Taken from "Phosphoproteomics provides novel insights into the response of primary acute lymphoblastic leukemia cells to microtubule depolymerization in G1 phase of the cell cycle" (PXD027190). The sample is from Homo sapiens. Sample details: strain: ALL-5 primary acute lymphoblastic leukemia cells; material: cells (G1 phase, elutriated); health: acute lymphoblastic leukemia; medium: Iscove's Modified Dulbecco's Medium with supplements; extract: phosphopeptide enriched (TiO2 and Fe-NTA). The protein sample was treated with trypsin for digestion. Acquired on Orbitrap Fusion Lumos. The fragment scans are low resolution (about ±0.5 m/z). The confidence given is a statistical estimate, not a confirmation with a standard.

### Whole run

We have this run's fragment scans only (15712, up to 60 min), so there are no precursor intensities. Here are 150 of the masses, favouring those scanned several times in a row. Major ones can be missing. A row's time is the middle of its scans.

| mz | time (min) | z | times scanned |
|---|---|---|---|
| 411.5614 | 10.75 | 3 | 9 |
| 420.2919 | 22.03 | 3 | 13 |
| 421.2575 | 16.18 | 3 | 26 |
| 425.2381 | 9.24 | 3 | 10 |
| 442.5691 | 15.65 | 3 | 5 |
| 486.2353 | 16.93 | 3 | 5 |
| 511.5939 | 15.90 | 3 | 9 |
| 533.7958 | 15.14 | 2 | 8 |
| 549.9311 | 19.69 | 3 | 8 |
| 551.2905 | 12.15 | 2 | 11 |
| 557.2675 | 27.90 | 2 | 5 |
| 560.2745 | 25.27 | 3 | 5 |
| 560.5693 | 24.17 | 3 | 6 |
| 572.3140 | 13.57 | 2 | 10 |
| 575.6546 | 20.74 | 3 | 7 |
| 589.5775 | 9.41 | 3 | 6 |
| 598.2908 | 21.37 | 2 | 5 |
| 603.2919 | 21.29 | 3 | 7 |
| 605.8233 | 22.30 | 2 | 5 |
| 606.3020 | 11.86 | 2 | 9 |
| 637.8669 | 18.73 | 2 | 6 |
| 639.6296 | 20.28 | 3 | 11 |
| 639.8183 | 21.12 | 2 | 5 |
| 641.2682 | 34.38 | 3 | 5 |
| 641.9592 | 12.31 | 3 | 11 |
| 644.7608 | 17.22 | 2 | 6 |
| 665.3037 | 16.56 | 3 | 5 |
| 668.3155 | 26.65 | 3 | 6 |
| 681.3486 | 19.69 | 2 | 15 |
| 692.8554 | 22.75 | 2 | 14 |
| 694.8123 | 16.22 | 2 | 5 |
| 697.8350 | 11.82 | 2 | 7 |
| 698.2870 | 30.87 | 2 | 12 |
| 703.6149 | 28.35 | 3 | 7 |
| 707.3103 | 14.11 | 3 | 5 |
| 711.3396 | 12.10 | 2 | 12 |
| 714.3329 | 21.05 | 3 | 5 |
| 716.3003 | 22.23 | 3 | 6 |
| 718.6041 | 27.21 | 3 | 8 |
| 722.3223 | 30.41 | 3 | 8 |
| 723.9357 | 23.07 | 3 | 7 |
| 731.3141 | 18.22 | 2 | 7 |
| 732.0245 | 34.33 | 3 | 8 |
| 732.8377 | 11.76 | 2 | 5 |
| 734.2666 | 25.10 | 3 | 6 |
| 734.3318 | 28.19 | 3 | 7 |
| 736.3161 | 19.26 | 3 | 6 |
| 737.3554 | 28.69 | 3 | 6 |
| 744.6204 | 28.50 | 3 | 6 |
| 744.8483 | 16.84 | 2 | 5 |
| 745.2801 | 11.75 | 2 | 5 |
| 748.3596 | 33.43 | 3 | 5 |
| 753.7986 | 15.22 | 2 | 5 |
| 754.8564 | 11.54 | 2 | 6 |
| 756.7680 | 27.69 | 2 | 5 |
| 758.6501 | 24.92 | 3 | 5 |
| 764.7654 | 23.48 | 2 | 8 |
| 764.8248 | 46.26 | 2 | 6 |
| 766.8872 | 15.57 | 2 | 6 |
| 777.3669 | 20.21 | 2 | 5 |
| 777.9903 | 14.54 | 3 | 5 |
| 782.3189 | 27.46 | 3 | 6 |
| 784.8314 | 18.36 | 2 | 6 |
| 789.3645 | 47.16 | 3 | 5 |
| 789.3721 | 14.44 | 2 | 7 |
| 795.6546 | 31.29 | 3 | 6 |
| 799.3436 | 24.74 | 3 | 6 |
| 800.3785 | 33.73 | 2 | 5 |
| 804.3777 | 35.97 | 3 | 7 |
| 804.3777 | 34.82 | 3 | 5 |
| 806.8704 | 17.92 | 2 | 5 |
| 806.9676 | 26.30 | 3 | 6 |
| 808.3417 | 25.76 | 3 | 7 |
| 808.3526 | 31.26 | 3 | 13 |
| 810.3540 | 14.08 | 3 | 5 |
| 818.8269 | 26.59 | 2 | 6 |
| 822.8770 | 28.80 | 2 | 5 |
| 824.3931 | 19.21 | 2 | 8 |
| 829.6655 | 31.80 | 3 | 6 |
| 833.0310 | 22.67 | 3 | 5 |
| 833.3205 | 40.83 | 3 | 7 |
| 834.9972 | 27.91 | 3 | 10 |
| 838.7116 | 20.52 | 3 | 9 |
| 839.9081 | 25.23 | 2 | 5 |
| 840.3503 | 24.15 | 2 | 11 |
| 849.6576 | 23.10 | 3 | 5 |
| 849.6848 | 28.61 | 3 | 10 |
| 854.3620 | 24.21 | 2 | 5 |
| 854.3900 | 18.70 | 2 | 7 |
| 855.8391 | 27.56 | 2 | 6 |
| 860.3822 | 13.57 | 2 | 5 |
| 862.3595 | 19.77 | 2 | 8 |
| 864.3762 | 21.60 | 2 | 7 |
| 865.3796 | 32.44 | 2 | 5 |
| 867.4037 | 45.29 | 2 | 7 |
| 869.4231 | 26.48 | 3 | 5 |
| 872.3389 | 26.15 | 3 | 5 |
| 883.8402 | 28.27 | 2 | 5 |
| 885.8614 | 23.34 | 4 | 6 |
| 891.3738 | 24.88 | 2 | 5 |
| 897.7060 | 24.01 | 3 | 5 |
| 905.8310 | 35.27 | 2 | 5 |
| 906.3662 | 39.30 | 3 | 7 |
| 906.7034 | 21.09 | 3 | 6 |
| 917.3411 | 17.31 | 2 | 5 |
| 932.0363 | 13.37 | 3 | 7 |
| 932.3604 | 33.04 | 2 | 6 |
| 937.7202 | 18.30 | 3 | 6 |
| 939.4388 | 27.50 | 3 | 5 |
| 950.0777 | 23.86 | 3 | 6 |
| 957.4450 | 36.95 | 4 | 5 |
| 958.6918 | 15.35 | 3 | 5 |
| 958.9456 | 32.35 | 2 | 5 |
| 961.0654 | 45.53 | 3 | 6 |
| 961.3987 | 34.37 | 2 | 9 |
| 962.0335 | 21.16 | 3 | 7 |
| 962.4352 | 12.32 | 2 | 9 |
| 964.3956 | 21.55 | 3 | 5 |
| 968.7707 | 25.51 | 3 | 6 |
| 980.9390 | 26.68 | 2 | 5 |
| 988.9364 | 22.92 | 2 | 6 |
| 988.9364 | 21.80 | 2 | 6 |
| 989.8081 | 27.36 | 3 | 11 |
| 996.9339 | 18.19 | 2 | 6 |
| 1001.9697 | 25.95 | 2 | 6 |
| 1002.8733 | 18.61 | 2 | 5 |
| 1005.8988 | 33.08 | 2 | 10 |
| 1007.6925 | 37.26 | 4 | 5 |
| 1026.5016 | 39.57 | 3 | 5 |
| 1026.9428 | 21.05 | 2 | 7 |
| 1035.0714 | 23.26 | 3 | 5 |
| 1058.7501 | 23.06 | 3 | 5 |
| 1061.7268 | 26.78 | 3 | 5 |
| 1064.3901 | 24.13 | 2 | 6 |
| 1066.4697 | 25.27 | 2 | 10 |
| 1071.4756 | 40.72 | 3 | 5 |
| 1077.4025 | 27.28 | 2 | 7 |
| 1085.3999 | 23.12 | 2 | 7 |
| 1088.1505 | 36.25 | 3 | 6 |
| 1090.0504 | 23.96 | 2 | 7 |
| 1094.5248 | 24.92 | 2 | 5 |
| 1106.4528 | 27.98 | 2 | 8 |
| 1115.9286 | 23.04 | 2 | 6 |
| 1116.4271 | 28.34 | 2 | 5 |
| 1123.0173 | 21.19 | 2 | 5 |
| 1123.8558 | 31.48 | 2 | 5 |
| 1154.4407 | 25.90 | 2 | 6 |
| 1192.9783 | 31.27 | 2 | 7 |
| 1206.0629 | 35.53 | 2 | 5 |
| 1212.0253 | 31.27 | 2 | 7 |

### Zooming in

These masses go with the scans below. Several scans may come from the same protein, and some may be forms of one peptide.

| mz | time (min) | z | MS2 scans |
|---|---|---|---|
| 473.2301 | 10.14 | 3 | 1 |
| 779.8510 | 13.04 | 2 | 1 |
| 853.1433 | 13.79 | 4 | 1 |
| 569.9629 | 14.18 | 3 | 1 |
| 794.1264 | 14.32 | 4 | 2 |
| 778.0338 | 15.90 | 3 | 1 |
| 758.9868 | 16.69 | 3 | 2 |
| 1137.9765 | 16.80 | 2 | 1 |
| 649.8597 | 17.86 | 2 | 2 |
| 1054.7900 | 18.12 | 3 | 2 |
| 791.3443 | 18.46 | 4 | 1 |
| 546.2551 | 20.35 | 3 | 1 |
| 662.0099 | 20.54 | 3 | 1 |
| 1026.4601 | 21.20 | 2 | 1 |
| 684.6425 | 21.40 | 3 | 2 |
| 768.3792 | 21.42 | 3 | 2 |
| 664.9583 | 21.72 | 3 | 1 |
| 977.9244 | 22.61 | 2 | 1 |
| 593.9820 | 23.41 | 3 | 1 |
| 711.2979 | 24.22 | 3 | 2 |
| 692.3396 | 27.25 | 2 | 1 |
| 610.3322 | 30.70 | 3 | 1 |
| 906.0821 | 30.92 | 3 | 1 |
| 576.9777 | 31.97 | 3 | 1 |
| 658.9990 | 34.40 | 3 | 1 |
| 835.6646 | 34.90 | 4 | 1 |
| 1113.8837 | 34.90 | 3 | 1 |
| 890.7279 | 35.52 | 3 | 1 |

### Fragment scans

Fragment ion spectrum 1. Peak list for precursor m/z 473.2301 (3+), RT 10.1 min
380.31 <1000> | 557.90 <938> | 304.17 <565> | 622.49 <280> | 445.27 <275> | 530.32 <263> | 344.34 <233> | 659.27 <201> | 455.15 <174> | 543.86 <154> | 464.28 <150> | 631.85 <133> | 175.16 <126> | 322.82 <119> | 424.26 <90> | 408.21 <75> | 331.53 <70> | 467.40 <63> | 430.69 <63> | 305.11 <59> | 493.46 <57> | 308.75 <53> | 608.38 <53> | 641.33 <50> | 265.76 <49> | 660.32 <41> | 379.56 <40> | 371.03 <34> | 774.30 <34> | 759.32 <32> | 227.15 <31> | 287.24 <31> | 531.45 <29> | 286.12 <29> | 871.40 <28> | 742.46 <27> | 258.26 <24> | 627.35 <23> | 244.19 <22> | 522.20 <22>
Marked peaks: 175.16 [y1], 304.17 [y2], 530.32 [y4], 265.76 [y4^2], 659.27 [y5], 774.30 [y6], 258.26 [b2^2], 322.82 [b3^2], 759.32 [b4], 380.31 [b4^2], 493.46 [b6^2], 557.90 [b7^2], 622.49 [b8^2], 286.12 [y2-18], 287.24 [y2-17], 641.33 [y5-18], 627.35 [b3-17], 871.40 [b5-17], 467.40 [parent-18^3], 531.45 [y4 13C], 660.32 [y5 13C]
Suggested sequence: [TMT6plex]-REEDEPEER (firm)
Source protein: Heterogeneous nuclear ribonucleoprotein U-like protein 2 (HNRNPUL2, Q1KMD3)

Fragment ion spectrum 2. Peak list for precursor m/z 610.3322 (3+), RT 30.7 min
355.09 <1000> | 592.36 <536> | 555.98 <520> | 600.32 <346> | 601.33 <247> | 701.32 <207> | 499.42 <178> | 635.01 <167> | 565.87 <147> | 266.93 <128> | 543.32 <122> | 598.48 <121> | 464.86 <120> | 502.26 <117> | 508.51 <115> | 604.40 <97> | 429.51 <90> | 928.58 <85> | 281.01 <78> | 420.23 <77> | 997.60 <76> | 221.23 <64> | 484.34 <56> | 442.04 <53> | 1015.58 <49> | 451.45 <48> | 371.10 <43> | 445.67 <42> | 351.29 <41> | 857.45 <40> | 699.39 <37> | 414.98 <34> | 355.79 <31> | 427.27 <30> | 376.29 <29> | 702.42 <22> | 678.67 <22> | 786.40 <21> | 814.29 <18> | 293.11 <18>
Marked peaks: 376.29 [y1], 543.32 [y2], 600.32 [y3], 701.32 [y4], 351.29 [y4^2], 451.45 [y6^2], 565.87 [y9^2], 699.39 [b4], 786.40 [b5], 857.45 [b6], 429.51 [b6^2], 928.58 [b7], 464.86 [b7^2], 1015.58 [b8], 508.51 [b8^2], 502.26 [y3-98], 420.23 [b6-18^2], 997.60 [b8-18], 499.42 [b8-18^2], 555.98 [b9-18^2], 635.01 [b11-18^2], 678.67 [b12-98^2], 604.40 [parent-18^3], 702.42 [y4 13C]
Suggested sequence: [TMT6plex]-QILDSAASLTGS[Phospho]K[TMT6plex] (firm)
Source protein: Proliferation marker protein Ki-67 (MKI67, P46013)

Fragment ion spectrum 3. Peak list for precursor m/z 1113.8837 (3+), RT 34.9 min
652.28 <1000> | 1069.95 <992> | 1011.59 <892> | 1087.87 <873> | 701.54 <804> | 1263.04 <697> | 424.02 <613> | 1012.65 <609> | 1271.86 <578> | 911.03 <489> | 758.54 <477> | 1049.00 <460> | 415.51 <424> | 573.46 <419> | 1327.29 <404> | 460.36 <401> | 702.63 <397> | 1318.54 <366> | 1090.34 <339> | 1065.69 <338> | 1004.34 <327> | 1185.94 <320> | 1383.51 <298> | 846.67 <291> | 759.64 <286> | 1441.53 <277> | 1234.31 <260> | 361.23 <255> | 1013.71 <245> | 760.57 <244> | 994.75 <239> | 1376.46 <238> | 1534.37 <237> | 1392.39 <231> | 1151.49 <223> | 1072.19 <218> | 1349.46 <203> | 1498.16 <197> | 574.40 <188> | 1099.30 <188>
Marked peaks: 361.23 [y3], 846.67 [y5], 424.02 [y5^2], 460.36 [b2], 573.46 [b3], 701.54 [b4], 758.54 [b5], 994.75 [y16-18^2], 1234.31 [y20-18^2], 1011.59 [b8-98], 1263.04 [b22-98^2], 1534.37 [b25-98^2], 1441.53 [b23-98^2 or y25-98^2], 574.40 [b3 13C], 702.63 [b4 13C], 759.64 [b5 13C], 1012.65 [b8-98 13C]
Suggested sequence: [TMT6plex]-MVIQGPSS[Phospho]PQGEAMVTDVLEDQK[TMT6plex]EGR (tentative) or [TMT6plex]-MVIQGPS[Phospho]SPQGEAMVTDVLEDQK[TMT6plex]EGR (speculative) or [TMT6plex]-MVIQGPSSPQGEAMVT[Phospho]DVLEDQK[TMT6plex]EGR (speculative)
The doubt is over which residue is modified.
Source protein: TP53-binding protein 1 (TP53BP1, Q12888)

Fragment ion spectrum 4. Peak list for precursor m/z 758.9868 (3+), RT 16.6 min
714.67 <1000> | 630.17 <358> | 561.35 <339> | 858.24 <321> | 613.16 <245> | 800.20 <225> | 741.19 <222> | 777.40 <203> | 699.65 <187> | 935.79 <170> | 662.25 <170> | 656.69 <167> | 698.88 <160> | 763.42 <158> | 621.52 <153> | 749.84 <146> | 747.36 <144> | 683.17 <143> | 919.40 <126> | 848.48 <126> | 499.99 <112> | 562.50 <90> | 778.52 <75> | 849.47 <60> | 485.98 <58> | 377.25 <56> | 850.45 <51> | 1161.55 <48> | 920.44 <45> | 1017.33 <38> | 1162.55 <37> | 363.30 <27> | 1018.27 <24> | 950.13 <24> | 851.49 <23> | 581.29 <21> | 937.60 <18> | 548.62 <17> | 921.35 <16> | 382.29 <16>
Marked peaks: 363.30 [y3], 561.35 [y5], 777.40 [y7], 848.48 [y8], 1161.55 [y11], 581.29 [y11^2], 630.17 [y12^2], 950.13 [y17^2], 377.25 [b1], 763.42 [b4], 850.45 [b5], 1017.33 [b6], 714.67 [b10^2], 749.84 [b11^2], 858.24 [b13^2], 919.40 [b6-98], 562.50 [y5 13C], 778.52 [y7 13C], 849.47 [y8 13C], 851.49 [b5 13C], 920.44 [b6-98 13C], 1018.27 [b6 13C], 1162.55 [y11 13C]
Suggested sequence: [TMT6plex]-M[Oxidation]PC[Carbamidomethyl]ESS[Phospho]PPESADTPTSTR (good)
Source protein: Proliferation marker protein Ki-67 (MKI67, P46013)

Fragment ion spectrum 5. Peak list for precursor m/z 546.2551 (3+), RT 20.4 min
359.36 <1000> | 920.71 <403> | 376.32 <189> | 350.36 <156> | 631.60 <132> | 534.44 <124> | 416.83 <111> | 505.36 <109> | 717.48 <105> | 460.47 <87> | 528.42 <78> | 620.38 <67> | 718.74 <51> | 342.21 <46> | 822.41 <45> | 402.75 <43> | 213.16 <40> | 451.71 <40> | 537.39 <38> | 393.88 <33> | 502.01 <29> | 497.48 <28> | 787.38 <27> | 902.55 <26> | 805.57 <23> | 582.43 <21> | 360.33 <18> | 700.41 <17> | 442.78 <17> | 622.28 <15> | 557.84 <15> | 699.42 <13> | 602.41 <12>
Marked peaks: 376.32 [y1], 505.36 [y2], 717.48 [y4], 416.83 [y5^2], 805.57 [b5], 920.71 [b6], 787.38 [b5-18], 822.41 [b6-98], 582.43 [b9-98^2], 359.36 [y4^2 or y1-17], 460.47 [y6^2 or b7-98^2], 631.60 [b9^2 or b3]
Suggested sequence: [TMT6plex]-SS[Phospho]FSSDPDEK[TMT6plex] (tentative) or [TMT6plex]-S[Phospho]SFSSDPDEK[TMT6plex] (speculative) or [TMT6plex]-SSFS[Phospho]SDPDEK[TMT6plex] (speculative) or [TMT6plex]-SSFSS[Phospho]DPDEK[TMT6plex] (speculative)
The doubt is over which residue is modified.
Source protein: Proliferation marker protein Ki-67 (MKI67, P46013)

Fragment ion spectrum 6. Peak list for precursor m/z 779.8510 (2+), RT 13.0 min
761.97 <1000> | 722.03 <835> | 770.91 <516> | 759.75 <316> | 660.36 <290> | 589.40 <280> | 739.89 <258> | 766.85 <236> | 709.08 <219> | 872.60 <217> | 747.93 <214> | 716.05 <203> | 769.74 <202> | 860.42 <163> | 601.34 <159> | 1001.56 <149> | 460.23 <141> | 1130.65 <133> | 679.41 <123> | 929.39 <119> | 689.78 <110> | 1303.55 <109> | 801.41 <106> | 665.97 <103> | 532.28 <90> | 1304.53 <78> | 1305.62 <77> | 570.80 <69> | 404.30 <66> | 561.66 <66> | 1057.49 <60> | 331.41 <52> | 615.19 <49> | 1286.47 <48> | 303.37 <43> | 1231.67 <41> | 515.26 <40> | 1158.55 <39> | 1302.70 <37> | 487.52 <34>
Marked peaks: 404.30 [y4], 532.28 [y5], 331.41 [b1], 460.23 [b2], 589.40 [b3], 660.36 [b4], 860.42 [b6], 515.26 [y5-17], 601.34 [y6-98], 801.41 [y8-98], 1001.56 [y10-98], 1130.65 [y11-98], 929.39 [b7-98], 1057.49 [b8-98], 1158.55 [b9-98], 1286.47 [b11-98], 770.91 [parent-18^2]
Suggested sequence: [TMT6plex]-TEEAAES[Phospho]QTAGR (firm)
Source protein: Apolipoprotein B receptor (APOBR, Q0VD83)

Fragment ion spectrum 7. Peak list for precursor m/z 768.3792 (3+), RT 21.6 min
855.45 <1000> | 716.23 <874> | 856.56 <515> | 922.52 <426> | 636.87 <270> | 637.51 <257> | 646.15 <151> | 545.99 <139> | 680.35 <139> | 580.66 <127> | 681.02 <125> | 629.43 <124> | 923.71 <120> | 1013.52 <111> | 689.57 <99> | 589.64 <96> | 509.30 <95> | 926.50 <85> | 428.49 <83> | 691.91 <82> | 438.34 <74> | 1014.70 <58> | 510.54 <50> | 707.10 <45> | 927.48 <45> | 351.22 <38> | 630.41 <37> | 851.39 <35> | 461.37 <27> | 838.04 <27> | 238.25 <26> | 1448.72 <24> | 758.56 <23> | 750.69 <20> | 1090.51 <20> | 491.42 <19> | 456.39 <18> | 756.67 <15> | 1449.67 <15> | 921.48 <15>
Marked peaks: 629.43 [y6], 758.56 [y7], 855.45 [y8], 428.49 [y8^2], 926.50 [y9], 1013.52 [y10], 851.39 [b6], 1090.51 [b9], 545.99 [b9^2], 589.64 [b10^2], 646.15 [b11^2], 689.57 [b12^2], 1448.72 [b13], 921.48 [b8-98], 636.87 [b11-18^2], 680.35 [b12-18^2], 716.23 [b13-18^2], 580.66 [b10-18^2 or b10-17^2], 630.41 [y6 13C], 856.56 [y8 13C], 927.48 [y9 13C], 1014.70 [y10 13C], 1449.67 [b13 13C]
Suggested sequence: [TMT6plex]-AQSS[Phospho]PAAPASLSAPEPASQAR (fair) or [TMT6plex]-AQS[Phospho]SPAAPASLSAPEPASQAR (speculative)
The doubt is over which residue is modified.
Source protein: Histone deacetylase 7 (HDAC7, Q8WUI4)

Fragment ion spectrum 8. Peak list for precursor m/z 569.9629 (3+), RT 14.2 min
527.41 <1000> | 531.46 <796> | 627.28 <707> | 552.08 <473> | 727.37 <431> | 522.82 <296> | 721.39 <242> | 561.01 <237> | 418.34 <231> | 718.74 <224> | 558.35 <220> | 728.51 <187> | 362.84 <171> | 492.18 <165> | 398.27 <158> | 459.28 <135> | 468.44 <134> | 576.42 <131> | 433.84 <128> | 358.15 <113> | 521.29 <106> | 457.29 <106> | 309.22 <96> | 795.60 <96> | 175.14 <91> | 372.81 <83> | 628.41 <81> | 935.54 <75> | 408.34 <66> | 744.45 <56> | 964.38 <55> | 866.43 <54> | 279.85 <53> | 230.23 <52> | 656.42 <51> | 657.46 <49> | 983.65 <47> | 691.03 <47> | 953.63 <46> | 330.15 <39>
Marked peaks: 175.14 [y1], 418.34 [y3], 576.42 [y5], 358.15 [b1], 459.28 [b2], 230.23 [b2^2], 627.28 [b4], 362.84 [b5^2], 795.60 [b6], 866.43 [b7], 433.84 [b7^2], 744.45 [y7-98], 372.81 [y7-98^2], 408.34 [y8-98^2], 983.65 [y10-98], 935.54 [b8-98], 468.44 [b8-98^2], 718.74 [b13-98^2], 330.15 [a1], 457.29 [y8^2 or y4-18], 628.41 [b4 13C]
Suggested sequence: [TMT6plex]-QTPAPAAS[Phospho]VTGSRR (tentative) or [TMT6plex]-QTPAPAASVTGS[Phospho]RR (speculative) or [TMT6plex]-QTPAPAASVT[Phospho]GSRR (speculative)
The doubt is over which residue is modified.
Source protein: Proliferation marker protein Ki-67 (MKI67, P46013)

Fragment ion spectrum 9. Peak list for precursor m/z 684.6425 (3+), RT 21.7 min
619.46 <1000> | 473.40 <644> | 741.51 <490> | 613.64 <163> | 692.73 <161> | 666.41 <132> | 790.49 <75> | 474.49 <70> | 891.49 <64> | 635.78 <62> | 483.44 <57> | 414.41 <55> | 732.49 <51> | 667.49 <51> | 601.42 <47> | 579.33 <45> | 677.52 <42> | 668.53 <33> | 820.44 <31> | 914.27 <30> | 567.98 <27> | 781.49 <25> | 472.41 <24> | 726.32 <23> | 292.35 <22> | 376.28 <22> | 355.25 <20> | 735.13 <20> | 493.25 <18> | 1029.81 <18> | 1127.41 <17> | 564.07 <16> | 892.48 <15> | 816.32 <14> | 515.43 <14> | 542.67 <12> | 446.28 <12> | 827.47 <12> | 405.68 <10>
Marked peaks: 376.28 [y1], 473.40 [y2], 601.42 [y3], 414.41 [y5^2], 579.33 [b3], 666.41 [b4], 820.44 [b6], 891.49 [b7], 613.64 [b9^2], 726.32 [b11^2], 567.98 [y8-98^2], 1127.41 [b9-98], 677.52 [b11-98^2], 741.51 [b12-98^2], 474.49 [y2 13C], 667.49 [b4 13C], 892.48 [b7 13C]
Suggested sequence: [TMT6plex]-YADSPGAS[Phospho]S[Phospho]PEQPK[TMT6plex] (firm)
Source protein: ETS-related transcription factor Elf-1 (ELF1, P32519)

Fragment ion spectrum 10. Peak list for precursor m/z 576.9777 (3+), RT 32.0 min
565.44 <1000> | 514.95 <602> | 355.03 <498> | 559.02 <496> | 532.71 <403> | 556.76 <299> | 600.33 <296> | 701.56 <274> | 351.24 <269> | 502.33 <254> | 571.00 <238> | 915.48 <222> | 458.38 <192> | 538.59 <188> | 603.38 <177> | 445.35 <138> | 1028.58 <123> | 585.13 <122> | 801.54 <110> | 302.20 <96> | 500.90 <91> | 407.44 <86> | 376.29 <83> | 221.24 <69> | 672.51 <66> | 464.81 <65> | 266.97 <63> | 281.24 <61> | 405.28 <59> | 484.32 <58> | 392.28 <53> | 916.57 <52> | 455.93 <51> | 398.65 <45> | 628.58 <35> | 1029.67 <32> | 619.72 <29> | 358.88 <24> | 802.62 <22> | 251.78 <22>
Marked peaks: 376.29 [y1], 600.33 [y3], 701.56 [y4], 351.24 [y4^2], 464.81 [y6^2], 672.51 [b4], 801.54 [b5], 915.48 [b6], 1028.58 [b7], 514.95 [b7^2], 565.44 [b8^2], 445.35 [y2-98], 502.33 [y3-98], 251.78 [y3-98^2], 603.38 [y4-98], 302.20 [y4-98^2], 358.88 [y5-98^2], 398.65 [y5-18^2], 455.93 [y6-18^2], 392.28 [b5-18^2], 585.13 [b9-18^2], 628.58 [b10-98^2], 458.38 [b2 or b6^2], 802.62 [b5 13C], 916.57 [b6 13C], 1029.67 [b7 13C]
Suggested sequence: [TMT6plex]-LDLTENLTGS[Phospho]K[TMT6plex] (firm)
Source protein: Proliferation marker protein Ki-67 (MKI67, P46013)

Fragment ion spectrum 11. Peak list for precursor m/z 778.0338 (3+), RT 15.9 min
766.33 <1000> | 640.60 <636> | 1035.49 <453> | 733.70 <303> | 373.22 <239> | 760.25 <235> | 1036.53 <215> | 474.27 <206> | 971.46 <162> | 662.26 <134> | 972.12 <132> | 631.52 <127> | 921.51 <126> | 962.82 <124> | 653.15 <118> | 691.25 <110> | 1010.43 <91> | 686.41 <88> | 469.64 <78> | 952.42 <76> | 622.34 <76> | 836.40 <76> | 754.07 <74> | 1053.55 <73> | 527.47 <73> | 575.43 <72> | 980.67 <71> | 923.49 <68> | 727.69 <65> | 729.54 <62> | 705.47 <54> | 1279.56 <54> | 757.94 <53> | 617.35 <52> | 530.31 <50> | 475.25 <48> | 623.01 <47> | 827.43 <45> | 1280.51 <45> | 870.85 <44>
Marked peaks: 373.22 [y3], 474.27 [y4], 575.43 [y5], 662.26 [y6], 836.40 [y8], 923.49 [y9], 1010.43 [y10], 1279.56 [y13], 640.60 [y13^2], 691.25 [y14^2], 530.31 [b3], 617.35 [b4], 952.42 [b7], 1053.55 [b8], 705.47 [b12^2], 980.67 [b18^2], 631.52 [y13-18^2], 686.41 [b5-98], 766.33 [b5-18], 1035.49 [b8-18], 971.46 [b18-18^2], 475.25 [y4 13C], 1036.53 [b8-18 13C], 1280.51 [y13 13C]
Suggested sequence: [TMT6plex]-SNVSS[Phospho]PATPTASSSSSTTPTR (good)
Source protein: TP53-binding protein 1 (TP53BP1, Q12888)

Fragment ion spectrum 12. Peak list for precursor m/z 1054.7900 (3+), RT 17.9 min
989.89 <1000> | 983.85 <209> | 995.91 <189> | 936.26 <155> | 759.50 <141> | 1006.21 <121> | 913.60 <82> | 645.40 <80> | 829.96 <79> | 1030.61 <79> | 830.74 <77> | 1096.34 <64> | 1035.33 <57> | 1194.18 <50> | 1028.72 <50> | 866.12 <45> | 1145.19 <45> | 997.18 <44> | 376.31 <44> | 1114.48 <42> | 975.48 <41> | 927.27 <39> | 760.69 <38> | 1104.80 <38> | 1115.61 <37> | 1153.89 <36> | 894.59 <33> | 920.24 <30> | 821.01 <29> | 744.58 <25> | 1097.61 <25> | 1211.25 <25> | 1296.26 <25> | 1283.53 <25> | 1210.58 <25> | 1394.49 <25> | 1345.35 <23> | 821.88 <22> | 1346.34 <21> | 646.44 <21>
Marked peaks: 376.31 [y1], 645.40 [y4], 759.50 [b4], 1114.48 [b7], 894.59 [b13^2], 821.01 [b12-18^2], 936.26 [b14-98^2], 1210.58 [b19-98^2], 1345.35 [b22-98^2], 646.44 [y4 13C], 760.69 [b4 13C], 1115.61 [b7 13C]
Suggested sequence: [TMT6plex]-REEDEPEERSGDET[Phospho]PGS[Phospho]EVPGDK[TMT6plex] (fair) or [TMT6plex]-REEDEPEERS[Phospho]GDETPGS[Phospho]EVPGDK[TMT6plex] (speculative) or [TMT6plex]-REEDEPEERS[Phospho]GDET[Phospho]PGSEVPGDK[TMT6plex] (speculative)
The doubt is over which residue is modified.
Source protein: Heterogeneous nuclear ribonucleoprotein U-like protein 2 (HNRNPUL2, Q1KMD3)

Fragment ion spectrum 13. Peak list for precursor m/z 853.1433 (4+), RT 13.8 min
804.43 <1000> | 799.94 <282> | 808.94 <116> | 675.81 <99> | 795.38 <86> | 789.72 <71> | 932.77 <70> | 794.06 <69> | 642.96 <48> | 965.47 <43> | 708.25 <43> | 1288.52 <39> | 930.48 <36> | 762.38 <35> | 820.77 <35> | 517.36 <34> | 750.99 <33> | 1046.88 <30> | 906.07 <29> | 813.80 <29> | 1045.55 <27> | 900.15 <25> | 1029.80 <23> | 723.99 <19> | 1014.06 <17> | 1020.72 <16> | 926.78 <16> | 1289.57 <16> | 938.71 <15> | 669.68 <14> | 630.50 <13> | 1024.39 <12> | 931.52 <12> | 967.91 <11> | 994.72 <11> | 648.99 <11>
Marked peaks: 517.36 [y4], 708.25 [y14^3], 930.48 [b7], 1045.55 [b8], 1288.52 [b10], 675.81 [y14-98^3], 932.77 [b20-98^3], 1046.88 [b23-98^3], 931.52 [b7 13C], 1289.57 [b10 13C]
Suggested sequence: [TMT6plex]-AAEEQGDDQDSEK[TMT6plex]S[Phospho]K[TMT6plex]PAGS[Phospho]DGERR (tentative) or [TMT6plex]-AAEEQGDDQDS[Phospho]EK[TMT6plex]SK[TMT6plex]PAGS[Phospho]DGERR (speculative) or [TMT6plex]-AAEEQGDDQDS[Phospho]EK[TMT6plex]S[Phospho]K[TMT6plex]PAGSDGERR (speculative)
The doubt is over which residue is modified.
Source protein: Heterogeneous nuclear ribonucleoprotein U-like protein 2 (HNRNPUL2, Q1KMD3)

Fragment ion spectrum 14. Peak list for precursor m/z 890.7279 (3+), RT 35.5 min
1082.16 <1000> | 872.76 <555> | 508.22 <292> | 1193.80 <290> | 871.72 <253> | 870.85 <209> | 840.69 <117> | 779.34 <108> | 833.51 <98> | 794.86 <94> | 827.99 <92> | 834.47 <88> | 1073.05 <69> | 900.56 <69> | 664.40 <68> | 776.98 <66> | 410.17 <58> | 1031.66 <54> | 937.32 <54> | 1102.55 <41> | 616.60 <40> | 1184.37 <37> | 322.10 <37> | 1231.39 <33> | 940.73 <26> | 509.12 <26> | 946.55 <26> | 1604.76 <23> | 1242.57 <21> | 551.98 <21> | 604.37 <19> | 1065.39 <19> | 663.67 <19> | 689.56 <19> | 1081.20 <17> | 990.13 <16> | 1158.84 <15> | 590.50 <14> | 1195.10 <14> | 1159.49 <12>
Marked peaks: 508.22 [y5], 664.40 [y6], 779.34 [y7], 937.32 [y9], 900.56 [b6], 1031.66 [b7], 1102.55 [b8], 551.98 [b8^2], 616.60 [b9^2], 1604.76 [b12], 946.55 [b15^2], 1082.16 [b17^2], 410.17 [y5-98], 1073.05 [b17-18^2], 1193.80 [b20-98^2], 509.12 [y5 13C]
Suggested sequence: [TMT6plex]-TLEEVVMAEEEDEGTDRPGS[Phospho]PA (firm)
Source protein: SAC3 domain-containing protein 1 (SAC3D1, A6NKF1)

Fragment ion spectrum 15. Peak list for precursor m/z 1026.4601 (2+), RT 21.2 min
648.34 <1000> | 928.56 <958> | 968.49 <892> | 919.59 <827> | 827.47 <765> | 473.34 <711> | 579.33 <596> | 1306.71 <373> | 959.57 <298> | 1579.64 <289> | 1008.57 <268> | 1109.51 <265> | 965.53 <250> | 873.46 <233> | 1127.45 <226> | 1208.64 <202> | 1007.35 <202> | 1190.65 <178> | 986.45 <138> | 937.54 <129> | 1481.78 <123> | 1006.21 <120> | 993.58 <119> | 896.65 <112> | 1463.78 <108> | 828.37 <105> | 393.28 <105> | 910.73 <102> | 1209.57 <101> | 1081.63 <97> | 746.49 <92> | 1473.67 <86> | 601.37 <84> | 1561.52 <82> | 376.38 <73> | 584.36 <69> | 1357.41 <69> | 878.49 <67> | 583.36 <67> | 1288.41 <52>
The same neutral mass as scan 9, at another charge and at about the same time. A modification may sit on another residue here, which would move the fragments between the two sites. Recurring here: scan 9's b3, y1, y2 and y3.
Marked peaks: 376.38 [y1], 473.34 [y2], 601.37 [y3], 827.47 [y5], 1081.63 [y7], 1209.57 [y9], 1306.71 [y10], 1473.67 [y11], 393.28 [b1], 579.33 [b3], 1579.64 [b12], 583.36 [y3-18], 584.36 [y3-17], 896.65 [y6-98], 1208.64 [y10-98], 648.34 [b4-98], 873.46 [b7-98], 1127.45 [b9-98], 1481.78 [b12-98], 1561.52 [b12-18], 828.37 [y5 13C]
Suggested sequence: [TMT6plex]-YADS[Phospho]PGASS[Phospho]PEQPK[TMT6plex] (good) or [TMT6plex]-YADS[Phospho]PGAS[Phospho]SPEQPK[TMT6plex] (speculative)
The doubt is over which residue is modified.
Source protein: ETS-related transcription factor Elf-1 (ELF1, P32519)

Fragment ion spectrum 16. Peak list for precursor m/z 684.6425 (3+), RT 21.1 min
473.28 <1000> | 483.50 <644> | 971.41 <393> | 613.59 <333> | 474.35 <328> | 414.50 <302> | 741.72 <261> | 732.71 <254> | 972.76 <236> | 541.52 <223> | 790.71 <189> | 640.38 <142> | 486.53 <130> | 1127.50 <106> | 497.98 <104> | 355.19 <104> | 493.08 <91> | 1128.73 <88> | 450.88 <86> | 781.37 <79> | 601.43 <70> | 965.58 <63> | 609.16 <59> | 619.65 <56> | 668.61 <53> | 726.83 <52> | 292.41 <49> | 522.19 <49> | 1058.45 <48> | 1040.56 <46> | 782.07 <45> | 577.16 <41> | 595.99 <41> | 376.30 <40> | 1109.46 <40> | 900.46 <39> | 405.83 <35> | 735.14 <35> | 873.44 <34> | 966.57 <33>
The same precursor as scan 9. A modification may sit on another residue here, which would move the fragments between the two sites. Recurring here: that scan's b9^2, y1, y2, y3 and y5^2.
Marked peaks: 376.30 [y1], 473.28 [y2], 601.43 [y3], 414.50 [y5^2], 497.98 [y6^2], 541.52 [y7^2], 577.16 [y8^2], 900.46 [b6], 450.88 [b6^2], 971.41 [b7], 486.53 [b7^2], 1058.45 [b8], 613.59 [b9^2], 790.71 [b12^2], 873.44 [b7-98], 1127.50 [b9-98], 741.72 [b12-98^2], 474.35 [y2 13C]
Suggested sequence: [TMT6plex]-YADS[Phospho]PGASS[Phospho]PEQPK[TMT6plex] (good)
Source protein: ETS-related transcription factor Elf-1 (ELF1, P32519)

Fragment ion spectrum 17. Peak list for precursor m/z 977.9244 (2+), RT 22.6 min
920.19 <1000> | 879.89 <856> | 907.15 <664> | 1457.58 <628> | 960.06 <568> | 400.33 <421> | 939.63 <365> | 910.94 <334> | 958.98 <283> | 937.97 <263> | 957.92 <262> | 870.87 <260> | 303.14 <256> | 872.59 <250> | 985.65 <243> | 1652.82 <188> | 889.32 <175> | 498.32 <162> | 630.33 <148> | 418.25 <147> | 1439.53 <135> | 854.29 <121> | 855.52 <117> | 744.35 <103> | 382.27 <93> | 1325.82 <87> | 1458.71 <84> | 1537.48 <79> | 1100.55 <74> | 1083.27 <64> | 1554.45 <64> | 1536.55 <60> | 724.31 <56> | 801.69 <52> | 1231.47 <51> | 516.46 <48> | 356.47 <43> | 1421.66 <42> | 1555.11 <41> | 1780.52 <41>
Marked peaks: 418.25 [y4], 630.33 [y6], 744.35 [y7], 1100.55 [y10], 1231.47 [y11], 1457.58 [y13], 498.32 [b2], 724.31 [b4], 1325.82 [b9], 1537.48 [b11], 1652.82 [b12], 516.46 [y5-17], 854.29 [y8-18], 400.33 [b2-98], 303.14 [y3 or a1], 872.59 [y8 or b6-98], 985.65 [y9 or b7-98], 1439.53 [b11-98 or y13-18], 1458.71 [y13 13C]
Suggested sequence: [TMT6plex]-TS[Phospho]PEMDIQNPDDGAR (good)
Source protein: Proliferation marker protein Ki-67 (MKI67, P46013)

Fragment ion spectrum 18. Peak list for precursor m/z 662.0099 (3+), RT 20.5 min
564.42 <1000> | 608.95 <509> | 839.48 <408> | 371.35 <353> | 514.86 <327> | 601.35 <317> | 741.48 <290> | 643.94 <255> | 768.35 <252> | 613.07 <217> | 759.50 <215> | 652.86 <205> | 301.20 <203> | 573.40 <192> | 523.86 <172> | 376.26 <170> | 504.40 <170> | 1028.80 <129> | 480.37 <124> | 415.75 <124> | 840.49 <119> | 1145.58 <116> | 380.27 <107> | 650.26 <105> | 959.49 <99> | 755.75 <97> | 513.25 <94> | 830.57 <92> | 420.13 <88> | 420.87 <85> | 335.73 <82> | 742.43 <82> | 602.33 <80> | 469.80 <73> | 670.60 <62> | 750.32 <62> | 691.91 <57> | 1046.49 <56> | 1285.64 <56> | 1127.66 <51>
Marked peaks: 376.26 [y1], 504.40 [y2], 601.35 [y3], 301.20 [y3^2], 768.35 [y4], 839.48 [y5], 420.13 [y5^2], 469.80 [y6^2], 513.25 [y7^2], 759.50 [b6], 380.27 [b6^2], 830.57 [b7], 415.75 [b7^2], 959.49 [b8], 480.37 [b8^2], 1046.49 [b9], 523.86 [b9^2], 1145.58 [b10], 573.40 [b10^2], 608.95 [b11^2], 750.32 [y4-18], 335.73 [y4-98^2], 371.35 [y5-98^2], 514.86 [b9-18^2], 1285.64 [b12-98], 691.91 [b13-98^2], 755.75 [b14-98^2], 564.42 [b10-18^2 or y9-98^2], 741.48 [y5-98 or b6-18], 602.33 [y3 13C]
Suggested sequence: [TMT6plex]-NGSTAVAESVAS[Phospho]PQK[TMT6plex] (firm)
Source protein: TP53-binding protein 1 (TP53BP1, Q12888)

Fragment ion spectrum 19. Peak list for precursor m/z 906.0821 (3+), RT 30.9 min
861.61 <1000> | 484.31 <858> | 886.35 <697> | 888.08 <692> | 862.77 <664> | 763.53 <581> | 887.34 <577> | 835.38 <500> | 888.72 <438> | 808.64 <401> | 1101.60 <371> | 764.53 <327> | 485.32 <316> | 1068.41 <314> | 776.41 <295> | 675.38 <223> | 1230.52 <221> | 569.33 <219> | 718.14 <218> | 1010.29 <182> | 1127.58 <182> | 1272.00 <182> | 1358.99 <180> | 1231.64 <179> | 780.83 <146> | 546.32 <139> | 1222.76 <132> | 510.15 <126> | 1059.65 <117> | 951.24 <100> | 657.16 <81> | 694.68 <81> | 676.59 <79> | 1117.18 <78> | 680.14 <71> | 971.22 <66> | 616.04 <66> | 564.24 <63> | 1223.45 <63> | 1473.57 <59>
Marked peaks: 484.31 [y4], 861.61 [y7], 808.64 [y13^2], 971.22 [y16^2], 546.32 [b4], 675.38 [b5], 776.41 [b6], 1101.60 [b9], 1230.52 [b10], 616.04 [b10^2], 1473.57 [b12], 780.83 [b13^2], 1272.00 [b21^2], 763.53 [y7-98], 1068.41 [b18-98^2], 1222.76 [b21-98^2], 485.32 [y4 13C], 862.77 [y7 13C], 1231.64 [b10 13C]
Suggested sequence: [TMT6plex]-SGTAETEPVEQDSS[Phospho]QPS[Phospho]LPLVR (fair) or [TMT6plex]-SGTAETEPVEQDS[Phospho]SQPS[Phospho]LPLVR (speculative)
The doubt is over which residue is modified.
Source protein: TP53-binding protein 1 (TP53BP1, Q12888)

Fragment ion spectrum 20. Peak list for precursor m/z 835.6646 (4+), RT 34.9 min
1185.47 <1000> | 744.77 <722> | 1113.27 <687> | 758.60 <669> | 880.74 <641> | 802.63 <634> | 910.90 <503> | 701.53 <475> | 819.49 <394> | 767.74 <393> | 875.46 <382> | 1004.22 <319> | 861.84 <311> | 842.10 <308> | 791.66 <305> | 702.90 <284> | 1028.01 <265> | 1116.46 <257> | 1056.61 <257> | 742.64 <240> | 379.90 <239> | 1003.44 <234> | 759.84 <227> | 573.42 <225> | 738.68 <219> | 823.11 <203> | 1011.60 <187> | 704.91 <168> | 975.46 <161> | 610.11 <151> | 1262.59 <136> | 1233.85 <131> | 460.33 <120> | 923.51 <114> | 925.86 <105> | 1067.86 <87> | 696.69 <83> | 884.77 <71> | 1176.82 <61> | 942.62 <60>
Marked peaks: 910.90 [y14^2], 975.46 [y15^2], 1003.44 [y16^2], 1067.86 [y17^2], 1116.46 [y18^2], 744.77 [y18^3], 880.74 [y22^3], 923.51 [y23^3], 460.33 [b2], 573.42 [b3], 701.53 [b4], 758.60 [b5], 379.90 [b5^2], 942.62 [b7], 696.69 [b11^2], 1011.60 [b8-98], 1262.59 [b22-98^2], 861.84 [b14^2 or y21^3]
Suggested sequence: [TMT6plex]-MVIQGPSS[Phospho]PQGEAMVTDVLEDQK[TMT6plex]EGR (fair) or [TMT6plex]-MVIQGPS[Phospho]SPQGEAMVTDVLEDQK[TMT6plex]EGR (speculative)
The doubt is over which residue is modified.
Source protein: TP53-binding protein 1 (TP53BP1, Q12888)

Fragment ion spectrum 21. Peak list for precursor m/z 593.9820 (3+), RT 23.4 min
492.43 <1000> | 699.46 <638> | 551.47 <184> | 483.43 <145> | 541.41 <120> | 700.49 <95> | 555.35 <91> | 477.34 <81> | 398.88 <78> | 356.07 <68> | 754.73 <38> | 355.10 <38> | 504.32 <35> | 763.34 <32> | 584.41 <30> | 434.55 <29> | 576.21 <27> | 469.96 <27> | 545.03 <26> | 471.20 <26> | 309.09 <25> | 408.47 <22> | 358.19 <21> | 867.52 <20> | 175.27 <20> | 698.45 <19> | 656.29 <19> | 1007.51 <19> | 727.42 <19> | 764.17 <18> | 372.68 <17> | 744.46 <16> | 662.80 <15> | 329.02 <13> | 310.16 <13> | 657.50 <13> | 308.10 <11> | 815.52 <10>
Marked peaks: 576.21 [y5], 541.41 [y10^2], 358.19 [b1], 584.41 [b3], 699.46 [b4], 867.52 [b6], 469.96 [b7^2], 744.46 [y7-98], 815.52 [y8-98], 408.47 [y8-98^2], 1007.51 [b8-98], 504.32 [b8-98^2], 754.73 [b13-98^2], 492.43 [y10-98^2 or y9^2], 700.49 [b4 13C]
Suggested sequence: [TMT6plex]-QILDPAAS[Phospho]VTGSRR (tentative) or [TMT6plex]-QILDPAASVTGS[Phospho]RR (speculative) or [TMT6plex]-QILDPAASVT[Phospho]GSRR (speculative)
The doubt is over which residue is modified.
Source protein: Proliferation marker protein Ki-67 (MKI67, P46013)

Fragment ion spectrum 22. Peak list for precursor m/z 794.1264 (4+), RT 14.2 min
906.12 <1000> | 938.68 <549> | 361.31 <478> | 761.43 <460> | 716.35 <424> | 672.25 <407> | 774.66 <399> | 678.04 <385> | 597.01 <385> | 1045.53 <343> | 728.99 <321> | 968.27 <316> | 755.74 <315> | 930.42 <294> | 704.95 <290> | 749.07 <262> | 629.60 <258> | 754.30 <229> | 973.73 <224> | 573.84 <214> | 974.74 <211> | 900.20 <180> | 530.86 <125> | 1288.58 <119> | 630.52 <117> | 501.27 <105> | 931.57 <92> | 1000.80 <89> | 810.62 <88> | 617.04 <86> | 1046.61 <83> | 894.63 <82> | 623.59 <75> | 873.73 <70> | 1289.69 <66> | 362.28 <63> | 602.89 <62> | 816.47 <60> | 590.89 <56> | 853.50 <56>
Marked peaks: 361.31 [y3], 900.20 [y12^2], 629.60 [y13^3], 749.07 [y16^3], 501.27 [b3], 930.42 [b7], 1045.53 [b8], 1288.58 [b10], 938.68 [b20^3], 754.30 [y7-17], 597.01 [y13-98^3], 678.04 [y15-98^3], 716.35 [y16-98^3], 816.47 [y19-98^3], 906.12 [b20-98^3], 1000.80 [b22^3 or y14^2], 362.28 [y3 13C], 1046.61 [b8 13C], 1289.69 [b10 13C]
Suggested sequence: [TMT6plex]-AAEEQGDDQDSEK[TMT6plex]SK[TMT6plex]PAGS[Phospho]DGER (fair) or [TMT6plex]-AAEEQGDDQDSEK[TMT6plex]S[Phospho]K[TMT6plex]PAGSDGER (speculative) or [TMT6plex]-AAEEQGDDQDS[Phospho]EK[TMT6plex]SK[TMT6plex]PAGSDGER (speculative)
The doubt is over which residue is modified.
Source protein: Heterogeneous nuclear ribonucleoprotein U-like protein 2 (HNRNPUL2, Q1KMD3)

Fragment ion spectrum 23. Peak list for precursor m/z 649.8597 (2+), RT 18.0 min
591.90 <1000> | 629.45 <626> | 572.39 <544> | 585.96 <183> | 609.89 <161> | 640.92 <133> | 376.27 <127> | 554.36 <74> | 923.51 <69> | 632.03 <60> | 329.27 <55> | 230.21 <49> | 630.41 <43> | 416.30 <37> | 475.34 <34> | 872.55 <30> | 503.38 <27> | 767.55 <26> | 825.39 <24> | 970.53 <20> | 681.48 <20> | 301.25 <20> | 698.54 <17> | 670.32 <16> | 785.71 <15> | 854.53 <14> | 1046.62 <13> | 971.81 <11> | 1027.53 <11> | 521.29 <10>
Marked peaks: 376.27 [y1], 629.45 [y4], 970.53 [y7], 329.27 [b1], 416.30 [b2], 503.38 [b3], 670.32 [b4], 767.55 [b5], 923.51 [b7], 698.54 [y5-98], 872.55 [y7-98], 572.39 [b4-98], 825.39 [b7-98], 301.25 [a1], 640.92 [parent-18^2], 630.41 [y4 13C]
Suggested sequence: [TMT6plex]-VSSS[Phospho]PGVK[TMT6plex] (firm)
Source protein: ETS-related transcription factor Elf-1 (ELF1, P32519)

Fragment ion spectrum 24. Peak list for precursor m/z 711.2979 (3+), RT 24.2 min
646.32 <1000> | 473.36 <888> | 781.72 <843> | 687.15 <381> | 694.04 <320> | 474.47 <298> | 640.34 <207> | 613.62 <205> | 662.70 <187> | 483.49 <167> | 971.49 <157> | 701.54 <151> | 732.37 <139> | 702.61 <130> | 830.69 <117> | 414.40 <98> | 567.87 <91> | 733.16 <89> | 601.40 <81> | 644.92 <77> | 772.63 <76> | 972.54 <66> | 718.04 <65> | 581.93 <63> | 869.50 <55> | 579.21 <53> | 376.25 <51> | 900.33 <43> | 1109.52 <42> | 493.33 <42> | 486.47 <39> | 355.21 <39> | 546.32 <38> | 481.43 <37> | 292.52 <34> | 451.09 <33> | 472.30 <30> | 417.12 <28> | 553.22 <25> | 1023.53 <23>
Against scan 9, the neutral mass is about 79.97 Da heavier. Shared peaks include scan 9's b3, y1, y2, y3 and y5^2. Moved by the same mass: that scan's b6 to 900.33, b7 to 971.49.
Marked peaks: 376.25 [y1], 473.36 [y2], 601.40 [y3], 414.40 [y5^2], 694.04 [y10^2], 579.21 [b3], 900.33 [b6], 971.49 [b7], 486.47 [b7^2], 701.54 [b10^2], 830.69 [b12^2], 567.87 [y8-98^2], 781.72 [b12-98^2], 474.47 [y2 13C], 972.54 [b7 13C]
Suggested sequence: [TMT6plex]-YADS[Phospho]PGAS[Phospho]S[Phospho]PEQPK[TMT6plex] (firm)
Source protein: ETS-related transcription factor Elf-1 (ELF1, P32519)

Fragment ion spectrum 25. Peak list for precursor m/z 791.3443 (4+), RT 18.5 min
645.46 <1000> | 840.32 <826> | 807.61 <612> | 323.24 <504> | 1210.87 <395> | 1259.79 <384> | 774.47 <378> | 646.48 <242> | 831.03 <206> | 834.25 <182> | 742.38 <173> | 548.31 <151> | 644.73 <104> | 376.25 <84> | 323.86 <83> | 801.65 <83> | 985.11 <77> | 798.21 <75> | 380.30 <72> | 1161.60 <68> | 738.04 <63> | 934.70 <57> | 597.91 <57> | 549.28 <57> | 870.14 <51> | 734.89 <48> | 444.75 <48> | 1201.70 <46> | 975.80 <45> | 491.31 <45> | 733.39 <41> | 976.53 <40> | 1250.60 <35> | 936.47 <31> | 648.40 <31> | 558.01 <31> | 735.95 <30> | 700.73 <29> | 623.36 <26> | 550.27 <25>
Marked peaks: 376.25 [y1], 491.31 [y2], 548.31 [y3], 645.46 [y4], 597.91 [y9^2], 648.40 [y10^2], 380.30 [b4^2], 444.75 [b5^2], 558.01 [b7^2], 870.14 [b12^2], 934.70 [b13^2], 742.38 [b4-17], 734.89 [b10-98^2], 774.47 [b18-98^3], 1250.60 [b19-18^2], 840.32 [b19^3 or y20^3], 1210.87 [b19-98^2 or y20-98^2], 1259.79 [b19^2 or y20^2], 549.28 [y3 13C], 646.48 [y4 13C]
Suggested sequence: [TMT6plex]-REEDEPEERS[Phospho]GDETPGS[Phospho]EVPGDK[TMT6plex] (fair) or [TMT6plex]-REEDEPEERS[Phospho]GDET[Phospho]PGSEVPGDK[TMT6plex] (speculative) or [TMT6plex]-REEDEPEERSGDET[Phospho]PGS[Phospho]EVPGDK[TMT6plex] (speculative)
The doubt is over which residue is modified.
Source protein: Heterogeneous nuclear ribonucleoprotein U-like protein 2 (HNRNPUL2, Q1KMD3)

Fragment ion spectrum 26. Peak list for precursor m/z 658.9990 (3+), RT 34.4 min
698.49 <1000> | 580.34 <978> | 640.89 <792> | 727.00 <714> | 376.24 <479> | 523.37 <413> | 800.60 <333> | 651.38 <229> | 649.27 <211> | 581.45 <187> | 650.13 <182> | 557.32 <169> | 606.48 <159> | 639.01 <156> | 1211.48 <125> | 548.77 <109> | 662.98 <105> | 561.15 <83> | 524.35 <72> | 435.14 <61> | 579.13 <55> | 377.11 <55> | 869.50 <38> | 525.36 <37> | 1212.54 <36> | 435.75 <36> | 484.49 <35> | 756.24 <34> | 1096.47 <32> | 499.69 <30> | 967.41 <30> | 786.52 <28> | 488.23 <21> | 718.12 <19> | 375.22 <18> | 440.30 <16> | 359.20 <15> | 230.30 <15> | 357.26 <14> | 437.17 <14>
Marked peaks: 376.24 [y1], 523.37 [y2], 580.34 [y3], 651.38 [y4], 561.15 [y8^2], 359.20 [b1], 488.23 [b2], 967.41 [b6], 484.49 [b6^2], 1096.47 [b7], 548.77 [b7^2], 1211.48 [b8], 606.48 [b8^2], 662.98 [b9^2], 698.49 [b10^2], 727.00 [b11^2], 800.60 [b12^2], 756.24 [b5-98], 869.50 [b6-98], 435.14 [b6-98^2], 499.69 [b7-98^2], 557.32 [b8-98^2], 649.27 [b10-98^2], 377.11 [y1 13C], 524.35 [y2 13C], 581.45 [y3 13C], 1212.54 [b8 13C]
Suggested sequence: [TMT6plex]-EEAQS[Phospho]LEDLAGFK[TMT6plex] (firm)
Source protein: Proliferation marker protein Ki-67 (MKI67, P46013)

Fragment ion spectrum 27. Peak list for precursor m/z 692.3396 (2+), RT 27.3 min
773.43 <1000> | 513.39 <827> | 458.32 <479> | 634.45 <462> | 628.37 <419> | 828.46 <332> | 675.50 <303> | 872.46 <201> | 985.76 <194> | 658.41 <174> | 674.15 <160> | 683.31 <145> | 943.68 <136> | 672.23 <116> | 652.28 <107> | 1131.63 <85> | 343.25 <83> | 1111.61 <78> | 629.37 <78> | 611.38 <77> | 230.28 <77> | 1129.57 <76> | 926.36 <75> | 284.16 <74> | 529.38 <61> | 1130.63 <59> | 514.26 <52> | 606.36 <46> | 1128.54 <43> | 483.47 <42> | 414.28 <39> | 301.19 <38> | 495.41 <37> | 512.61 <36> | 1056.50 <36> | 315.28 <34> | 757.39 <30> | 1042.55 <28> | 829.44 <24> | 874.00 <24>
Marked peaks: 611.38 [y5], 926.36 [y8], 343.25 [b1], 458.32 [b2], 529.38 [b3], 658.41 [b4], 773.43 [b5], 872.46 [b6], 985.76 [b7], 1042.55 [b8], 301.19 [y3-98], 414.28 [y4-98], 513.39 [y5-98], 628.37 [y6-98], 757.39 [y7-98], 828.46 [y8-98], 943.68 [y9-98], 1111.61 [b9-98], 315.28 [a1], 683.31 [parent-18^2], 514.26 [y5-98 13C], 629.37 [y6-98 13C], 829.44 [y8-98 13C]
Suggested sequence: [TMT6plex]-LDAEDVIGS[Phospho]R (firm)
Source protein: Proliferation marker protein Ki-67 (MKI67, P46013)

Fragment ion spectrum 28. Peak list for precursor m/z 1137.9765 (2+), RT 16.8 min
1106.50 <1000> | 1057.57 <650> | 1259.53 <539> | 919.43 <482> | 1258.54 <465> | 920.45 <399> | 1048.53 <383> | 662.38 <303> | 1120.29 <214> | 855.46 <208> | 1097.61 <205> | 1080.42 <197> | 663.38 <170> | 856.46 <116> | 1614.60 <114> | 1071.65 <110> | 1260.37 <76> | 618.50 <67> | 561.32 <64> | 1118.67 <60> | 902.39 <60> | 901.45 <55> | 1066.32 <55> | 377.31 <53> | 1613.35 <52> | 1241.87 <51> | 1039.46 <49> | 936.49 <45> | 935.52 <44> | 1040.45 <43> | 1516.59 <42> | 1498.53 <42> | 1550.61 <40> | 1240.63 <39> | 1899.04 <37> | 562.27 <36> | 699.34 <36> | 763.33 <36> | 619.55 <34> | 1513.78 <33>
The same neutral mass as scan 4, at another charge and at about the same time. Shared peaks include that scan's b1, b4 and y5.
Marked peaks: 561.32 [y5], 662.38 [y6], 935.52 [y9], 1258.54 [y12], 377.31 [b1], 763.33 [b4], 1498.53 [b11], 1240.63 [y12-18], 919.43 [b6-98], 663.38 [y6 13C]
Suggested sequence: [TMT6plex]-M[Oxidation]PC[Carbamidomethyl]ESS[Phospho]PPESADTPTSTR (fair) or [TMT6plex]-M[Oxidation]PC[Carbamidomethyl]ES[Phospho]SPPESADTPTSTR (speculative)
The doubt is over which residue is modified.
Source protein: Proliferation marker protein Ki-67 (MKI67, P46013)

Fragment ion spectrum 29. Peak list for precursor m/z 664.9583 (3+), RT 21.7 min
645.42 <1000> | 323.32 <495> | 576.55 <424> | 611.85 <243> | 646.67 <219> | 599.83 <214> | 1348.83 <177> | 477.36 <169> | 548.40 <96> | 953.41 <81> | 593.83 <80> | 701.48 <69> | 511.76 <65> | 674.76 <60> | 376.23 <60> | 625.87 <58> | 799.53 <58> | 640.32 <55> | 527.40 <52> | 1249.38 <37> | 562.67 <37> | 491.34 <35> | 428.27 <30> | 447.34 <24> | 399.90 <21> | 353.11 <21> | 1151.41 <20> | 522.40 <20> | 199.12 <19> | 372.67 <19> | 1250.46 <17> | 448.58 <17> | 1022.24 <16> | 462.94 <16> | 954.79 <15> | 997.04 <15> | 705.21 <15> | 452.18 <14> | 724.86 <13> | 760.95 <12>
Marked peaks: 376.23 [y1], 491.34 [y2], 548.40 [y3], 645.42 [y4], 323.32 [y4^2], 953.41 [b7], 477.36 [b7^2], 1249.38 [b9], 701.48 [b5-98], 428.27 [b7-98^2], 1151.41 [b9-98], 576.55 [b9-98^2]
Suggested sequence: [TMT6plex]-S[Phospho]GDETPGS[Phospho]EVPGDK[TMT6plex] (fair) or [TMT6plex]-SGDET[Phospho]PGS[Phospho]EVPGDK[TMT6plex] (speculative)
The doubt is over which residue is modified.
Source protein: Heterogeneous nuclear ribonucleoprotein U-like protein 2 (HNRNPUL2, Q1KMD3)

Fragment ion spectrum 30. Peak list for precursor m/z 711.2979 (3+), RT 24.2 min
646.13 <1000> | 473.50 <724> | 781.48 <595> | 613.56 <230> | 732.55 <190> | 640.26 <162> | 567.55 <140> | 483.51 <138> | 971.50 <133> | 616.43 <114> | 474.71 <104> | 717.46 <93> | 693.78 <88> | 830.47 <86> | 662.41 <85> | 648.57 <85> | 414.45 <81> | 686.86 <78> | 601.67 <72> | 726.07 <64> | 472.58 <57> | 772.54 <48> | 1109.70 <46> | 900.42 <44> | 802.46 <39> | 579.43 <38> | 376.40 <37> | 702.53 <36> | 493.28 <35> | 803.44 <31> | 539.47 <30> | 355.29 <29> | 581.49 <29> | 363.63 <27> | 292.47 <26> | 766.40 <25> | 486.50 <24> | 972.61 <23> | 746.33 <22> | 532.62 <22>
The same precursor as scan 24 and at about the same time. Recurring here: that scan's b6, b7, b7^2, y1, y2, y3, y5^2 and y10^2.
Marked peaks: 376.40 [y1], 473.50 [y2], 601.67 [y3], 414.45 [y5^2], 581.49 [y7^2], 693.78 [y10^2], 579.43 [b3], 746.33 [b4], 900.42 [b6], 971.50 [b7], 486.50 [b7^2], 766.40 [b11^2], 532.62 [y7-98^2], 648.57 [b4-98], 802.46 [b6-98], 717.46 [b11-98^2], 781.48 [b12-98^2], 972.61 [b7 13C]
Suggested sequence: [TMT6plex]-YADS[Phospho]PGAS[Phospho]S[Phospho]PEQPK[TMT6plex] (firm)
Source protein: ETS-related transcription factor Elf-1 (ELF1, P32519)

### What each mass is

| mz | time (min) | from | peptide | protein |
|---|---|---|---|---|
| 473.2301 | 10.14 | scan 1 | [TMT6plex]-REEDEPEER | HNRNPUL2 |
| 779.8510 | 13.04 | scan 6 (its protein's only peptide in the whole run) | [TMT6plex]-TEEAAES[Phospho]QTAGR | APOBR (rests on one peptide) |
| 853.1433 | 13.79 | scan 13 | [TMT6plex]-AAEEQGDDQDSEK[TMT6plex]S[Phospho]K[TMT6plex]PAGS[Phospho]DGERR (site uncertain) | HNRNPUL2 |
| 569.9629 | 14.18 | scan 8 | [TMT6plex]-QTPAPAAS[Phospho]VTGSRR (site uncertain) | MKI67 |
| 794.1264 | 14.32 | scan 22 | [TMT6plex]-AAEEQGDDQDSEK[TMT6plex]SK[TMT6plex]PAGS[Phospho]DGER (site uncertain) | HNRNPUL2 |
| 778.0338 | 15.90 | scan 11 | [TMT6plex]-SNVSS[Phospho]PATPTASSSSSTTPTR | TP53BP1 |
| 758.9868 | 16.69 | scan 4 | [TMT6plex]-M[Oxidation]PC[Carbamidomethyl]ESS[Phospho]PPESADTPTSTR | MKI67 |
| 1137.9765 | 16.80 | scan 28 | [TMT6plex]-M[Oxidation]PC[Carbamidomethyl]ESS[Phospho]PPESADTPTSTR (site uncertain) | MKI67 |
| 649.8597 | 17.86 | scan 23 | [TMT6plex]-VSSS[Phospho]PGVK[TMT6plex] | ELF1 |
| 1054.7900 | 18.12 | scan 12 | [TMT6plex]-REEDEPEERSGDET[Phospho]PGS[Phospho]EVPGDK[TMT6plex] (site uncertain) | HNRNPUL2 |
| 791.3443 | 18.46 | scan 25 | [TMT6plex]-REEDEPEERS[Phospho]GDETPGS[Phospho]EVPGDK[TMT6plex] (site uncertain) | HNRNPUL2 |
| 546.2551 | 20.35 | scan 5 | [TMT6plex]-SS[Phospho]FSSDPDEK[TMT6plex] (site uncertain) | MKI67 |
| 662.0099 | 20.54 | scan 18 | [TMT6plex]-NGSTAVAESVAS[Phospho]PQK[TMT6plex] | TP53BP1 |
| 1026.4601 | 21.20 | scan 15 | [TMT6plex]-YADS[Phospho]PGASS[Phospho]PEQPK[TMT6plex] (site uncertain) | ELF1 |
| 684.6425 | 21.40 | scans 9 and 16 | [TMT6plex]-YADSPGAS[Phospho]S[Phospho]PEQPK[TMT6plex] | ELF1 |
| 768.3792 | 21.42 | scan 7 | [TMT6plex]-AQSS[Phospho]PAAPASLSAPEPASQAR (site uncertain) | HDAC7 |
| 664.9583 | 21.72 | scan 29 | [TMT6plex]-S[Phospho]GDETPGS[Phospho]EVPGDK[TMT6plex] (site uncertain) | HNRNPUL2 |
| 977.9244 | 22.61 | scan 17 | [TMT6plex]-TS[Phospho]PEMDIQNPDDGAR | MKI67 |
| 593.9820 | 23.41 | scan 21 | [TMT6plex]-QILDPAAS[Phospho]VTGSRR (site uncertain) | MKI67 |
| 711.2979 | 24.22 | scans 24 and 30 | [TMT6plex]-YADS[Phospho]PGAS[Phospho]S[Phospho]PEQPK[TMT6plex] | ELF1 |
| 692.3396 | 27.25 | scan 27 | [TMT6plex]-LDAEDVIGS[Phospho]R | MKI67 |
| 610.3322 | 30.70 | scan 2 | [TMT6plex]-QILDSAASLTGS[Phospho]K[TMT6plex] | MKI67 |
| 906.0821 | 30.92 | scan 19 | [TMT6plex]-SGTAETEPVEQDSS[Phospho]QPS[Phospho]LPLVR (site uncertain) | TP53BP1 |
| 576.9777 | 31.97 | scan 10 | [TMT6plex]-LDLTENLTGS[Phospho]K[TMT6plex] | MKI67 |
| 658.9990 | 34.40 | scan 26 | [TMT6plex]-EEAQS[Phospho]LEDLAGFK[TMT6plex] | MKI67 |
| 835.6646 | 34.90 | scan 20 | [TMT6plex]-MVIQGPSS[Phospho]PQGEAMVTDVLEDQK[TMT6plex]EGR (site uncertain) | TP53BP1 |
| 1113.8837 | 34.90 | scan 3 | [TMT6plex]-MVIQGPSS[Phospho]PQGEAMVTDVLEDQK[TMT6plex]EGR (site uncertain) | TP53BP1 |
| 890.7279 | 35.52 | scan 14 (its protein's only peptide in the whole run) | [TMT6plex]-TLEEVVMAEEEDEGTDRPGS[Phospho]PA | SAC3D1 (rests on one peptide) |

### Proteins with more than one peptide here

- Scans 1, 12, 13, 22, 25 and 29: 5 peptides of Heterogeneous nuclear ribonucleoprotein U-like protein 2 (HNRNPUL2, Q1KMD3). These scans cover residues 152-198 of its 747 residues.
- Scans 2, 4, 5, 8, 10, 17, 21, 26, 27 and 28: 9 peptides of Proliferation marker protein Ki-67 (MKI67, P46013). These scans cover residues 127-136, 1094-1106, 1320-1330, 1371-1388, 1682-1694, 2531-2544, 2772-2785, 2893-2902 and 3127-3141 of its 3256 residues.
- Scans 3, 11, 18, 19 and 20: 4 peptides of TP53-binding protein 1 (TP53BP1, Q12888). These scans cover residues 818-839, 1017-1031, 1107-1132 and 1631-1651 of its 1972 residues.
- Scans 9, 15, 16, 23, 24 and 30: 2 peptides of ETS-related transcription factor Elf-1 (ELF1, P32519). These scans cover residues 160-173 and 331-338 of its 619 residues.